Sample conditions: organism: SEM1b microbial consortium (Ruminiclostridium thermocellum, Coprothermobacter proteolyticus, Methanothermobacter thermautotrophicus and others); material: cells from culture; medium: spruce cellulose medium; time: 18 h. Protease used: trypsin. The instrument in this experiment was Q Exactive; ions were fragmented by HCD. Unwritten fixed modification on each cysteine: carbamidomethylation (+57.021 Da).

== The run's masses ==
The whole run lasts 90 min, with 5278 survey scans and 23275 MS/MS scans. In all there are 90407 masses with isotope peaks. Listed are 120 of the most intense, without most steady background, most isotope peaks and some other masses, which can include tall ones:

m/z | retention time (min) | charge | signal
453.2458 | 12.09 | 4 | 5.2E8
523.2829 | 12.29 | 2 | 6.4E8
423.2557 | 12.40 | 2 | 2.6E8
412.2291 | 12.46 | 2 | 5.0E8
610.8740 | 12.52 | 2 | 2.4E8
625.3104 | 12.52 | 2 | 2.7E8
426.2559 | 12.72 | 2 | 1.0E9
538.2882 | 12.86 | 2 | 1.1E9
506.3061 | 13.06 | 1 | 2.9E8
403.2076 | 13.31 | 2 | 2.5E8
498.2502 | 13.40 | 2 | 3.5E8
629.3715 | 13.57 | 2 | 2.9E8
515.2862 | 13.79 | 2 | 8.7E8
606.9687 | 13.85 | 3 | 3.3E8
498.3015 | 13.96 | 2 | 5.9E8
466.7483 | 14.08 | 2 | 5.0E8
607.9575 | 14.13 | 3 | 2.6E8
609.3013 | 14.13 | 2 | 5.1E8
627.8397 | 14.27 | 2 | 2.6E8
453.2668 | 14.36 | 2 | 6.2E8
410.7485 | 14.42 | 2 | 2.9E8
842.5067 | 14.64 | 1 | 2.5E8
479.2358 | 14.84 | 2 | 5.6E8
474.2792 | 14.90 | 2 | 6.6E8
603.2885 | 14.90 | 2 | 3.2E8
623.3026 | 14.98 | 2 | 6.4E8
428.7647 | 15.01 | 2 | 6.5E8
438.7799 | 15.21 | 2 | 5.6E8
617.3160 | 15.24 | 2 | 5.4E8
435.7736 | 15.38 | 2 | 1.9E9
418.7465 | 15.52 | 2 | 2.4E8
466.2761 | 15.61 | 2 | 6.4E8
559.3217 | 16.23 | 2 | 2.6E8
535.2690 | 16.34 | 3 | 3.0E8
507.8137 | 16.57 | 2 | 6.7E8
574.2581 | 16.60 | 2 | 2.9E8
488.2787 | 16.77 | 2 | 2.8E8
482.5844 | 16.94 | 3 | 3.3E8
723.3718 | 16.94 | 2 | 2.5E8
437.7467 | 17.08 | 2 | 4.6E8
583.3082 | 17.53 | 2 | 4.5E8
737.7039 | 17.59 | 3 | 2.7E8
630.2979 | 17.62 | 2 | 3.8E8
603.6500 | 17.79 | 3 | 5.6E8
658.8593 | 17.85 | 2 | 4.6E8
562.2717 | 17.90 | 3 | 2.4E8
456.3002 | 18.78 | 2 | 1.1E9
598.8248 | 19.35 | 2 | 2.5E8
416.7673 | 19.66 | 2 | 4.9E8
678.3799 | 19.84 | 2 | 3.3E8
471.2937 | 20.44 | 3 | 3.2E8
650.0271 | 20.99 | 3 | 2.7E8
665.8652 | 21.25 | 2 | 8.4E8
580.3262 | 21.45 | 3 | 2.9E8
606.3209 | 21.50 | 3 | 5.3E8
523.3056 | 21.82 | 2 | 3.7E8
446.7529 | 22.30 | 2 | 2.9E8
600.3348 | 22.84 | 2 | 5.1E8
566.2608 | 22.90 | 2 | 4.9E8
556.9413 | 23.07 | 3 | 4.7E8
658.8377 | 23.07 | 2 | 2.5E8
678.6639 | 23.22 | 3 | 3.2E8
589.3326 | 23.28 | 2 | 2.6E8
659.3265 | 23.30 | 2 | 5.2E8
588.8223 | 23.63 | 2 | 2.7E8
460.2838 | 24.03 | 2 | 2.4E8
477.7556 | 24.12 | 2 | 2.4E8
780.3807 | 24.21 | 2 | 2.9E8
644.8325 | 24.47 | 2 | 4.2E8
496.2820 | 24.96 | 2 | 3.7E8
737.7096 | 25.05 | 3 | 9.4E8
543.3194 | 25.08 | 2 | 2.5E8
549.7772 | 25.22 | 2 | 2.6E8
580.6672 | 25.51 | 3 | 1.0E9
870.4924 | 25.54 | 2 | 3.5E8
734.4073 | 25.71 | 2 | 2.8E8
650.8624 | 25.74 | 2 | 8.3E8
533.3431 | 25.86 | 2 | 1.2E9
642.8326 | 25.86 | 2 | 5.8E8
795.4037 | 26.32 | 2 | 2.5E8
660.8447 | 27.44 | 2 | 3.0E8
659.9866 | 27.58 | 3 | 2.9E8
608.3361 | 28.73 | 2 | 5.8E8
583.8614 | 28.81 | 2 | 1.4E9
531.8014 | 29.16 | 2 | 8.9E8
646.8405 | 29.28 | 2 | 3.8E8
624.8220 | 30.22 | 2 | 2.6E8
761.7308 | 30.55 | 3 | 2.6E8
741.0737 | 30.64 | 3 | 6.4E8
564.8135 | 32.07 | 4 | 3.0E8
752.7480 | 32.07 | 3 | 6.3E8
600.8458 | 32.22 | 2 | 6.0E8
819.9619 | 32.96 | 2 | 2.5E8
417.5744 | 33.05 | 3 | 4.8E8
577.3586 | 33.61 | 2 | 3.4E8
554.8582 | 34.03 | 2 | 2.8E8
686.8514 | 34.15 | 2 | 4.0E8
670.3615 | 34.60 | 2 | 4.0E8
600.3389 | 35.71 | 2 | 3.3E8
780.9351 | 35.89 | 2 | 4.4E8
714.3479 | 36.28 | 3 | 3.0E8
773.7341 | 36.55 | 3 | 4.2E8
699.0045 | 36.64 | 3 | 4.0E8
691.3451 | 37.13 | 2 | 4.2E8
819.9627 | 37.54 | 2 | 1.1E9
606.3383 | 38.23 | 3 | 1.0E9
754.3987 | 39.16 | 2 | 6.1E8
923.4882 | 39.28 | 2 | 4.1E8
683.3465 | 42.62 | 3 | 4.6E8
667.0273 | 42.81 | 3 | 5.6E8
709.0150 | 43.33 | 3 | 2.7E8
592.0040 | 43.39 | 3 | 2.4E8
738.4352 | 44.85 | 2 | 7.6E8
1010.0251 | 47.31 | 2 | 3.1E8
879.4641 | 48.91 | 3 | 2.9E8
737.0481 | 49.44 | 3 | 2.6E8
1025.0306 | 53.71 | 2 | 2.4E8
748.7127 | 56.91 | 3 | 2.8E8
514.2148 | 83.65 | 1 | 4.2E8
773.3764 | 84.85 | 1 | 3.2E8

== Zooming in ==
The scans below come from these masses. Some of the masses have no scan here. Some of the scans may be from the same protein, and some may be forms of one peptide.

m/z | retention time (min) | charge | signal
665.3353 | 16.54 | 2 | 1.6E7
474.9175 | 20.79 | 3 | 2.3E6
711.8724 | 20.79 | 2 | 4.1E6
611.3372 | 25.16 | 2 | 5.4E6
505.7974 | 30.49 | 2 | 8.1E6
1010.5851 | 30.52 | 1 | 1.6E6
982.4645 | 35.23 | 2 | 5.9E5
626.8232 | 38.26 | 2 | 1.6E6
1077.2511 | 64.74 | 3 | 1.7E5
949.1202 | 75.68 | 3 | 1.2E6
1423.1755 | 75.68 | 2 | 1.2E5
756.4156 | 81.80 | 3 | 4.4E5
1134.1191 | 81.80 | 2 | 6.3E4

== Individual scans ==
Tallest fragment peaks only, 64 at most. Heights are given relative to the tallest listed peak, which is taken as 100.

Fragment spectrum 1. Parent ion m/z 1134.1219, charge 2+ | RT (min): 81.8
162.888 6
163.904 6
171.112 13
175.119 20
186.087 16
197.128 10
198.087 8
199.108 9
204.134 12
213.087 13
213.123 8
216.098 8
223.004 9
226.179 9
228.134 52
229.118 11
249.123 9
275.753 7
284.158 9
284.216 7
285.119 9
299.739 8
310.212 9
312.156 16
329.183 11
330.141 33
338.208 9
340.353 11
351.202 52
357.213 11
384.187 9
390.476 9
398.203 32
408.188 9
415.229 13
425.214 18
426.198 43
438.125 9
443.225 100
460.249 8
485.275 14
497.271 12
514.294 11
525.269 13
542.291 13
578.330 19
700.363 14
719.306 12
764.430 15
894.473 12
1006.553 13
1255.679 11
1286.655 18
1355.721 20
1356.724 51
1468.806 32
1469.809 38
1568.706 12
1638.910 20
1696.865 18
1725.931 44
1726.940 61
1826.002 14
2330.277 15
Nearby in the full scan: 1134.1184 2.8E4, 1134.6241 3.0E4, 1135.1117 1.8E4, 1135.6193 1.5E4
Peak identities: 204.13: y2 +GK, 351.20: y3 +F, 578.33: y5 +NI, 764.43: y7 +SV, 1006.55: y9 +IE, 1355.72: y12 +TTF, 1468.81: y13 +I, 1638.91: y15 +GI, 1725.93: y16 +S, 216.10: b3 +SGA, 330.14: b4 +N, 443.23: b5 +L, 542.29: b6 +V, 198.09: b3-H2O, 425.21: b5-H2O, 426.20: b5-NH3, 525.27: b6-NH3, 415.23: a5, 357.21: int. LVSG, 1469.81: y13 M+1, 1726.94: y16 M+1
Possible sequences:
1. SGANLVSGIITTFIESVNIFGK | 99%
Protein: Lipid II isoglutaminyl synthase (glutamine-hydrolyzing) subunit MurT (murT, A3DCJ9, Acetivibrio thermocellus)

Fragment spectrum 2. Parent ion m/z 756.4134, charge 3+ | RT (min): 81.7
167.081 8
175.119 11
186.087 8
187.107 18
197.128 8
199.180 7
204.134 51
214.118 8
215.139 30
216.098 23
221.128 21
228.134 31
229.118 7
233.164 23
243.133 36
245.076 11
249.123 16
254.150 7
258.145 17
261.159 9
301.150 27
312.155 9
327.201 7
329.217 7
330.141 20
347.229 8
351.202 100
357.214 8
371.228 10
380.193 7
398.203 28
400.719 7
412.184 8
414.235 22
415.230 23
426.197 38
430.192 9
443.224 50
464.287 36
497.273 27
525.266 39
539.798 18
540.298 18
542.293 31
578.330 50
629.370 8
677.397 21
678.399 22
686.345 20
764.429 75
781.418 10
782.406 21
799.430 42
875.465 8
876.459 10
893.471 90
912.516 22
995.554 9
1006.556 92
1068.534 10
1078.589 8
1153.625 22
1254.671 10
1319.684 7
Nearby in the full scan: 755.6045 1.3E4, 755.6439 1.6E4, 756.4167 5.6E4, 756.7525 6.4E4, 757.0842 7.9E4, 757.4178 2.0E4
Same neutral mass as scan 1, in a different charge state and at about the same time. The peaks in common include scan 1's b4, b5, b6, y2, y3, y5, y7 and y9.
Peak identities: 204.13: y2 +GK, 351.20: y3 +F, 464.29: y4 +I, 578.33: y5 +N, 677.40: y6 +V, 764.43: y7 +S, 893.47: y8 +E, 1006.56: y9 +I, 1153.63: y10 +F, 1254.67: y11 +T, 216.10: b3 +SGA, 330.14: b4 +N, 443.22: b5 +L, 542.29: b6 +V, 686.35: b8 +SG, 799.43: b9 +I, 912.52: b10 +I, 187.11: y2-NH3, 875.47: y8-H2O, 426.20: b5-NH3, 525.27: b6-NH3, 781.42: b9-H2O, 782.41: b9-NH3, 995.55: b11-H2O, 415.23: a5, 186.09: int. AN, 197.13: int. IT-H2O, 214.12: int. VN, 215.14: int. IT, 221.13: int. TF-CO, 228.13: int. NL, 233.16: int. FI-CO, 243.13: int. IE, 249.12: int. TF, 258.15: int. SGI, 261.16: int. FI, 301.15: int. SVN, 327.20: int. NLV, 357.21: int. LVSG, 371.23: int. SGII, 414.24: int. NLVS, 430.19: int. ESVN
Possible sequences:
1. SGANLVSGIITTFIESVNIFGK | 99%
Protein: Lipid II isoglutaminyl synthase (glutamine-hydrolyzing) subunit MurT (murT, A3DCJ9, Acetivibrio thermocellus)

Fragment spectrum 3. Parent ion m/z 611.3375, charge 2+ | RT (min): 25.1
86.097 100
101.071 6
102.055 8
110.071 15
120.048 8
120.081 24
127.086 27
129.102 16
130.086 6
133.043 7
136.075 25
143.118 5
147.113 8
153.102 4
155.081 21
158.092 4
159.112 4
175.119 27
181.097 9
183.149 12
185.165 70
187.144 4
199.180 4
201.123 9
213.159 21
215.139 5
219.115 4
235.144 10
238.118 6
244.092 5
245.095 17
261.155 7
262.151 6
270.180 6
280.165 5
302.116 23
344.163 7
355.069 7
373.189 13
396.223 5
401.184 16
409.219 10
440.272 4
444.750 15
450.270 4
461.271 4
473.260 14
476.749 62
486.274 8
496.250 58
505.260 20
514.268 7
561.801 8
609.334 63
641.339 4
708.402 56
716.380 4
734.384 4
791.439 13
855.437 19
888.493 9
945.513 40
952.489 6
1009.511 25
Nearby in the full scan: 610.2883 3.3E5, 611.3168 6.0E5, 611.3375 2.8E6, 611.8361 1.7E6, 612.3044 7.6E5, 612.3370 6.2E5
Peak identities: 175.12: y1 +R, 262.15: y2 +S, 409.22: y3 +F, 496.25: y4 +S, 609.33: y5 +I, 708.40: y6 +V, 855.44: y7 +M[Oxidation], 952.49: y8 +P, 476.75: y8++, 1009.51: y9 +G, 505.26: y9++, 561.80: y10++ +L, 213.16: b2 +VL, 270.18: b3 +G, 514.27: b5 +PM[Oxidation], 158.09: y1-NH3, 791.44: y7-CH4SO, 888.49: y8-CH4SO, 444.75: y8-CH4SO++, 945.51: y9-CH4SO, 473.26: y9-CH4SO++, 450.27: b5-CH4SO, 185.17: a2, 486.27: a5, 127.09: int. GP-CO, 155.08: int. GP, 201.12: int. IS, 245.10: int. PM[Oxidation], 302.12: int. GPM[Oxidation], 344.16: int. PM[Oxidation]V, 401.18: int. GPM[Oxidation]V, 86.10: immonium L/I, 120.08: immonium F
Possible sequences:
1. VLGPM[Oxidation]VISFSR | 99%
Protein: Proline dehydrogenase, beta subunit (COPRO5265_1206, B5Y9R7, Coprothermobacter proteolyticus)

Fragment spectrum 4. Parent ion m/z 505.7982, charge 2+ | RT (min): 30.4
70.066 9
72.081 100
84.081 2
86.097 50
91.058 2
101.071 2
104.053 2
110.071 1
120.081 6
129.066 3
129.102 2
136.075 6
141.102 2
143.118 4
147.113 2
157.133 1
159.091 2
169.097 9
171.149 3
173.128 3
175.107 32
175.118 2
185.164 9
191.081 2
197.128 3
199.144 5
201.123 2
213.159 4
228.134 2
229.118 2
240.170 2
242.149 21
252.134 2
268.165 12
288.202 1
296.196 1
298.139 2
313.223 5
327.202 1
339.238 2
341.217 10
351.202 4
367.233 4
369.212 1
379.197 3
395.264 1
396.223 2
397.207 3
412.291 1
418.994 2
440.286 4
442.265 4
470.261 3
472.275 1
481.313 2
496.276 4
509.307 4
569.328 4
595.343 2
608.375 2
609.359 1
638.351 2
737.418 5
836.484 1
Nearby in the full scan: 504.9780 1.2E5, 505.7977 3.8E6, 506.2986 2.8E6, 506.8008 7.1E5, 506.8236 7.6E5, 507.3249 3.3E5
Peak identities: 175.11: y2 +VG, 442.27: y5 +PAV, 129.07: b2 +GA, 242.15: b3 +L, 341.22: b4 +V, 440.29: b5 +V, 569.33: b6 +E, 737.42: b8 +PA, 836.48: b9 +V, 327.20: y4-H2O, 101.07: a2, 313.22: a4, 412.29: a5, 141.10: int. PA-CO, 169.10: int. PA, 171.15: int. VV-CO, 185.16: int. LV-CO, 199.14: int. VV, 201.12: int. VE-CO, 213.16: int. LV, 229.12: int. VE, 268.17: int. PAV, 298.14: int. EPA, 367.23: int. PAVV, 397.21: int. VEPA, 70.07: immonium P, 72.08: immonium V, 86.10: immonium L/I
Possible sequences:
1. GALVVEPAVVG | 99%
Protein: Proline dehydrogenase, beta subunit (COPRO5265_1206, B5Y9R7, Coprothermobacter proteolyticus)

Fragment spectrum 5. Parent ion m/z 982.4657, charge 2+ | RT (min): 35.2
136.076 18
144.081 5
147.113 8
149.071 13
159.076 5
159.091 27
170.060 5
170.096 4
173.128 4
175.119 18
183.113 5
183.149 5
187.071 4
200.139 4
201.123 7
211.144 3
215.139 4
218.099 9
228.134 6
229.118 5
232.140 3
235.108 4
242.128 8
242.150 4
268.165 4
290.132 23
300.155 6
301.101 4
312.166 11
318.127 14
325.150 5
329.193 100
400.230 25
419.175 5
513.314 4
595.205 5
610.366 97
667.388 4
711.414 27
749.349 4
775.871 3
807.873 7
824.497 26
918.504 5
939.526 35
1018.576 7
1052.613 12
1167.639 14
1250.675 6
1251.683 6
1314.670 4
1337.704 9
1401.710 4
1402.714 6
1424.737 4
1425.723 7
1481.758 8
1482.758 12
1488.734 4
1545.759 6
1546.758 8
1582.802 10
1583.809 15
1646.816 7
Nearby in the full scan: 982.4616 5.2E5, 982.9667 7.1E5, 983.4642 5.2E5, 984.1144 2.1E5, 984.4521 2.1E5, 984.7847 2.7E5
Peak identities: 175.12: y1 +R, 232.14: y2 +G, 329.19: y3 +P, 400.23: y4 +A, 513.31: y5 +L, 610.37: y6 +P, 711.41: y7 +T, 824.50: y8 +L, 939.53: y9 +D, 1052.61: y10 +I, 1167.64: y11 +D, 1314.67: y12 +M[Oxidation], 1401.71: y13 +S, 1488.73: y14 +S, 1545.76: y15 +G, 1646.82: y16 +T, 318.13: b2 +WM, 419.18: b3 +T, 312.17: y3-NH3, 1250.68: y12-CH4SO, 1337.70: y13-CH4SO, 1424.74: y14-CH4SO, 1481.76: y15-CH4SO, 1582.80: y16-CH4SO, 290.13: a2, 159.08: int. TG, 183.15: int. PL-CO, 201.12: int. DI-CO, 211.14: int. PL, 215.14: int. LT, 229.12: int. DI, 159.09: immonium W, 1251.68: y12-CH4SO M+1, 1402.71: y13 M+1, 1482.76: y15-CH4SO M+1, 1546.76: y15 M+1, 1583.81: y16-CH4SO M+1
Possible sequences:
1. WMTGSSM[Oxidation]DIDLTPLAPGR | 99%
Protein: Proline dehydrogenase, beta subunit (COPRO5265_1206, B5Y9R7, Coprothermobacter proteolyticus)

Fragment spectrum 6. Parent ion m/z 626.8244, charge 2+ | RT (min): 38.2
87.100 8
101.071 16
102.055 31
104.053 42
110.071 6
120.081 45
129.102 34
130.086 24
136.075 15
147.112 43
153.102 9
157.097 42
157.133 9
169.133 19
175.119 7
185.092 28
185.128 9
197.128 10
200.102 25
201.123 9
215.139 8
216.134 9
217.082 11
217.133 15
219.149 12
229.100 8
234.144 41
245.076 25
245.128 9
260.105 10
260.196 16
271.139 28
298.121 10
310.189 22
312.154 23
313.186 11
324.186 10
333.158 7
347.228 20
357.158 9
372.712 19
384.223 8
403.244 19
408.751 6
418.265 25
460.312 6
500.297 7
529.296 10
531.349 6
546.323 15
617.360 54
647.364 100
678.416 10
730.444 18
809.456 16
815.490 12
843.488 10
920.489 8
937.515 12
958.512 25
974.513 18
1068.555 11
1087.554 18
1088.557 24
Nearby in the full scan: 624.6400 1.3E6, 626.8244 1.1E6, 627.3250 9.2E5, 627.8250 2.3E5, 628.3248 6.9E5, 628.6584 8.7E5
Peak identities: 147.11: y1 +K, 260.20: y2 +I, 460.31: y4 +SI, 531.35: y5 +A, 678.42: y6 +F, 809.46: y7 +M, 937.52: y8 +Q, 1068.56: y9 +M, 185.09: b2 +SP, 129.10: y1-H2O, 130.09: y1-NH3, 920.49: y8-NH3, 298.12: b3-H2O, 157.10: a2, 357.16: int. PMQ, 101.07: immonium Q, 104.05: immonium M, 120.08: immonium F
Possible sequences:
1. SPMQMFASIIK | 99%
Protein: Hydrogenase, Fe-only (Cthe_0430, A3DCI9, Acetivibrio thermocellus)

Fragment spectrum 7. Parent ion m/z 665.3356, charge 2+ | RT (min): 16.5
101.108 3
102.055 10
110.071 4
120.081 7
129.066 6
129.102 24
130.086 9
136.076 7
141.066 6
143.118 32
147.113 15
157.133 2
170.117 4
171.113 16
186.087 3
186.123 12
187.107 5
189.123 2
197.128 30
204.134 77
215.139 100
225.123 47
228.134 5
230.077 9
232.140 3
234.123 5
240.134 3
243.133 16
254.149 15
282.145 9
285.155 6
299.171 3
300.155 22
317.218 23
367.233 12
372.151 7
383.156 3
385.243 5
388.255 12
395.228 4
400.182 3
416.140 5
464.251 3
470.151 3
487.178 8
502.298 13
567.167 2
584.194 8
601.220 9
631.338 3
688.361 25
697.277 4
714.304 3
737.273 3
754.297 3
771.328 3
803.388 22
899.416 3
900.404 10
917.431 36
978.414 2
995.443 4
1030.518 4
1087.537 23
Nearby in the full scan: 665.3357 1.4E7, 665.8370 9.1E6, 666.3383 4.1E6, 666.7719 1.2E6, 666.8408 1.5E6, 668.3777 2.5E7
Peak identities: 147.11: y1 +K, 204.13: y2 +G, 317.22: y3 +I, 388.26: y4 +A, 502.30: y5 +N, 631.34: y6 +E, 688.36: y7 +G, 803.39: y8 +D, 917.43: y9 +N, 1030.52: y10 +L, 1087.54: y11 +G, 243.13: b2 +EL, 300.16: b3 +G, 129.10: y1-H2O, 130.09: y1-NH3, 186.12: y2-H2O, 187.11: y2-NH3, 899.42: y9-H2O, 900.40: y9-NH3, 225.12: b2-H2O, 282.15: b3-H2O, 395.23: b4-H2O, 995.44: b10-H2O, 102.06: a1, 215.14: a2, 143.12: int. LG-CO, 171.11: int. LG, 186.09: int. NA, 228.13: int. LN, 230.08: int. ND, 285.16: int. GLN, 299.17: int. NAI, 372.15: int. GENA, 400.18: int. GLND, 416.14: int. NDGE, 101.11: immonium K
Possible sequences:
1. ELGLNDGENAIGK | 99%
Protein: Hydrogenase, Fe-only (Cthe_0430, A3DCI9, Acetivibrio thermocellus)

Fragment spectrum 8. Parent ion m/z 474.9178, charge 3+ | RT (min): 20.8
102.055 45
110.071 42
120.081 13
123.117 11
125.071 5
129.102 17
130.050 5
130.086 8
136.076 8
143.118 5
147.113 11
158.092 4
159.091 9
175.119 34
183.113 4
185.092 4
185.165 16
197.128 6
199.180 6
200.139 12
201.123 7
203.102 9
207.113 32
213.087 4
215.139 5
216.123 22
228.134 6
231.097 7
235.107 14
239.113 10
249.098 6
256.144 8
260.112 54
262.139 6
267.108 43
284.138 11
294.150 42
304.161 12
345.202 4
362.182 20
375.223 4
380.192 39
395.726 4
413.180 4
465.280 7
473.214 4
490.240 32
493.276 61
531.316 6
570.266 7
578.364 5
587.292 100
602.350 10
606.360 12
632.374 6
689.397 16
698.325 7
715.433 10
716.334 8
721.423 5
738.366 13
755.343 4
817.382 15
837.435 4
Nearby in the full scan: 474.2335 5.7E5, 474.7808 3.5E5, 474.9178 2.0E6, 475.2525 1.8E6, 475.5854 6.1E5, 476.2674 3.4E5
Peak identities: 175.12: y1 +R, 304.16: y2 +E, 490.24: y3 +W, 587.29: y4 +P, 294.15: y4++, 716.33: y5 +E, 817.38: y6 +T, 267.11: b2 +HE, 380.19: b3 +I, 493.28: b4 +L, 606.36: b5 +I, 158.09: y1-NH3, 473.21: y3-NH3, 570.27: y4-NH3, 698.33: y5-H2O, 249.10: b2-H2O, 362.18: b3-H2O, 689.40: b6-H2O, 345.20: b6-H2O++, 239.11: a2, 465.28: a4, 578.36: a5, 197.13: int. IT-H2O, 203.10: int. TE-CO, 213.09: int. TE-H2O, 215.14: int. IT, 231.10: int. TE, 256.14: int. PW-CO, 284.14: int. PW, 413.18: int. EPW, 102.06: immonium E, 110.07: immonium H, 159.09: immonium W
Possible sequences:
1. HEILITEPWER | 99%
Protein: Proline dehydrogenase, beta subunit (COPRO5265_1206, B5Y9R7, Coprothermobacter proteolyticus)

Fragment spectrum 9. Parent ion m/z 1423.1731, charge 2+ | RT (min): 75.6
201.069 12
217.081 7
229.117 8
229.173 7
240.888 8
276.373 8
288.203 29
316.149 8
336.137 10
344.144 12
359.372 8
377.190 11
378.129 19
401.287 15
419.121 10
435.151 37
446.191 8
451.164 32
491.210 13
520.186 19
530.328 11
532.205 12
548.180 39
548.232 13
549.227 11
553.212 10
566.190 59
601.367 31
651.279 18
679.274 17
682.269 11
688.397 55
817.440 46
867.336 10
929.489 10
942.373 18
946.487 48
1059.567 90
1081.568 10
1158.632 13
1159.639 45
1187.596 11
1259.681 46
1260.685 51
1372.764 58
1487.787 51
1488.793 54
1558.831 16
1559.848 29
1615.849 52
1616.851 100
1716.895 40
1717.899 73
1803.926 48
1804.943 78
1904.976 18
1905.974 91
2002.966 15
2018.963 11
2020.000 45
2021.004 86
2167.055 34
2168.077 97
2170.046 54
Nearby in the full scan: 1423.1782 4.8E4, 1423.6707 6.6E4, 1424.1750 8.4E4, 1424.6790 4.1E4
Peak identities: 288.20: y2 +LR, 401.29: y3 +L, 530.33: y4 +E, 601.37: y5 +A, 688.40: y6 +S, 817.44: y7 +E, 946.49: y8 +E, 1059.57: y9 +L, 1158.63: y10 +V, 1259.68: y11 +T, 1372.76: y12 +L, 1487.79: y13 +D, 1558.83: y14 +A, 1615.85: y15 +G, 1716.90: y16 +T, 1803.93: y17 +S, 1904.98: y18 +T, 2020.00: y19 +D, 2167.06: y20 +F, 336.14: b3 +MGF, 451.16: b4 +D, 566.19: b5 +D, 679.27: b6 +I, 2002.97: y19-NH3, 548.18: b5-H2O, 651.28: a6, 217.08: int. DT, 229.12: int. DI, 344.14: int. DDI, 378.13: int. FDD, 435.15: int. GFDD, 491.21: int. FDDI, 1260.69: y11 M+1, 1488.79: y13 M+1, 1616.85: y15 M+1, 1717.90: y16 M+1, 1804.94: y17 M+1, 2021.00: y19 M+1
Possible sequences:
1. MGFDDIFDTSTGADLTVLEESAELLR | 99%
Protein: Hydrogenase, Fe-only (Cthe_0430, A3DCI9, Acetivibrio thermocellus)

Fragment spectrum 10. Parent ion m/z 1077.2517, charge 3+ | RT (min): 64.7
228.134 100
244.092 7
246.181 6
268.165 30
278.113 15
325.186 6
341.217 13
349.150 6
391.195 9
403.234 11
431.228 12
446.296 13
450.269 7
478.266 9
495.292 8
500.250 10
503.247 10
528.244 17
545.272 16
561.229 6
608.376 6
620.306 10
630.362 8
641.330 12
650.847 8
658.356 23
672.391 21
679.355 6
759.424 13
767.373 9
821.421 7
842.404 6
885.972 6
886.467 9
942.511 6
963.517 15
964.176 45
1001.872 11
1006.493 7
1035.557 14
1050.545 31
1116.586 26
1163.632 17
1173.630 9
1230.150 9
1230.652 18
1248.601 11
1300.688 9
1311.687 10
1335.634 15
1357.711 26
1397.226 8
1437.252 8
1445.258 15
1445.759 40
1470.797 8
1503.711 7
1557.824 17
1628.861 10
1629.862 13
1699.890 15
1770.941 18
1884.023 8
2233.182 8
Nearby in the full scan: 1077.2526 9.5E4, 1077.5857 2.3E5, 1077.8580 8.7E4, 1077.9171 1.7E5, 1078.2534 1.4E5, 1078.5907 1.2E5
Peak identities: 246.18: y2 +VK, 446.30: y4 +SL, 672.39: y6 +PE, 759.42: y7 +S, 963.52: y9 +GF, 1050.55: y10 +S, 1163.63: y11 +L, 1300.69: y12 +H, 650.85: y12++, 1357.71: y13 +G, 679.36: y13++, 1470.80: y14 +L, 1557.82: y15 +S, 1628.86: y16 +A, 1699.89: y17 +A, 1770.94: y18 +A, 885.97: y18++, 1884.02: y19 +L, 942.51: y19++, 1116.59: y22++ +YNA, 1230.15: y24++ +NI, 1311.69: y25++ +Y, 1445.26: y28++ +PGL, 228.13: b2 +IN, 341.22: b3 +L, 495.29: b5 +PG, 608.38: b6 +L, 478.27: b5-NH3, 268.17: int. LPG, 278.11: int. YN, 325.19: int. NLP, 349.15: int. YNA, 391.20: int. LYN, 431.23: int. PGLY, 545.27: int. PGLYN, 658.36: int. PGLYNI, 886.47: y18++ M+1, 1230.65: y24++ M+1, 1445.76: y28++ M+1, 1629.86: y16 M+1
Possible sequences:
1. INLPGLYNIYNALAAASLGHLSGFSPESLVK | 99%
Protein: Lipid II isoglutaminyl synthase (glutamine-hydrolyzing) subunit MurT (murT, A3DCJ9, Acetivibrio thermocellus)

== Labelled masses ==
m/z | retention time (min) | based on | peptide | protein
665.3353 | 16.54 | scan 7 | ELGLNDGENAIGK | Hydrogenase, Fe-only (A3DCI9)
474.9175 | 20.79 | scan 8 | HEILITEPWER | Proline dehydrogenase, beta subunit (B5Y9R7)
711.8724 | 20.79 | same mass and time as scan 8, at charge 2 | HEILITEPWER | Proline dehydrogenase, beta subunit (B5Y9R7)
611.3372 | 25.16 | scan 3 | VLGPM[Oxidation]VISFSR | Proline dehydrogenase, beta subunit (B5Y9R7)
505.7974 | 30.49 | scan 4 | GALVVEPAVVG | Proline dehydrogenase, beta subunit (B5Y9R7)
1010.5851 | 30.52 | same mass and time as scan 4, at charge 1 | GALVVEPAVVG | Proline dehydrogenase, beta subunit (B5Y9R7)
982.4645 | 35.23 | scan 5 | WMTGSSM[Oxidation]DIDLTPLAPGR | Proline dehydrogenase, beta subunit (B5Y9R7)
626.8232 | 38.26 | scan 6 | SPMQMFASIIK | Hydrogenase, Fe-only (A3DCI9)
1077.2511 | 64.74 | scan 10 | INLPGLYNIYNALAAASLGHLSGFSPESLVK | murT
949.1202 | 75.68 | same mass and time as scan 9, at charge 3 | MGFDDIFDTSTGADLTVLEESAELLR | Hydrogenase, Fe-only (A3DCI9)
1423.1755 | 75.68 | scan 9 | MGFDDIFDTSTGADLTVLEESAELLR | Hydrogenase, Fe-only (A3DCI9)
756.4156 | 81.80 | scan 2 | SGANLVSGIITTFIESVNIFGK | murT
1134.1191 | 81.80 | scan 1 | SGANLVSGIITTFIESVNIFGK | murT

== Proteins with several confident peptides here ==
- Scans 1, 2 and 10: 2 peptides of Lipid II isoglutaminyl synthase (glutamine-hydrolyzing) subunit MurT (murT, A3DCJ9, Acetivibrio thermocellus). These scans cover residues 83-104 and 279-309 of its 467 residues.
- Scans 3, 4, 5 and 8: 4 peptides of Proline dehydrogenase, beta subunit (COPRO5265_1206, B5Y9R7, Coprothermobacter proteolyticus). These scans cover residues 227-248, 357-374 and 378-388 of its 388 residues.
- Scans 6, 7 and 9: 3 peptides of Hydrogenase, Fe-only (Cthe_0430, A3DCI9, Acetivibrio thermocellus). These scans cover residues 241-253, 261-286 and 325-335 of its 566 residues.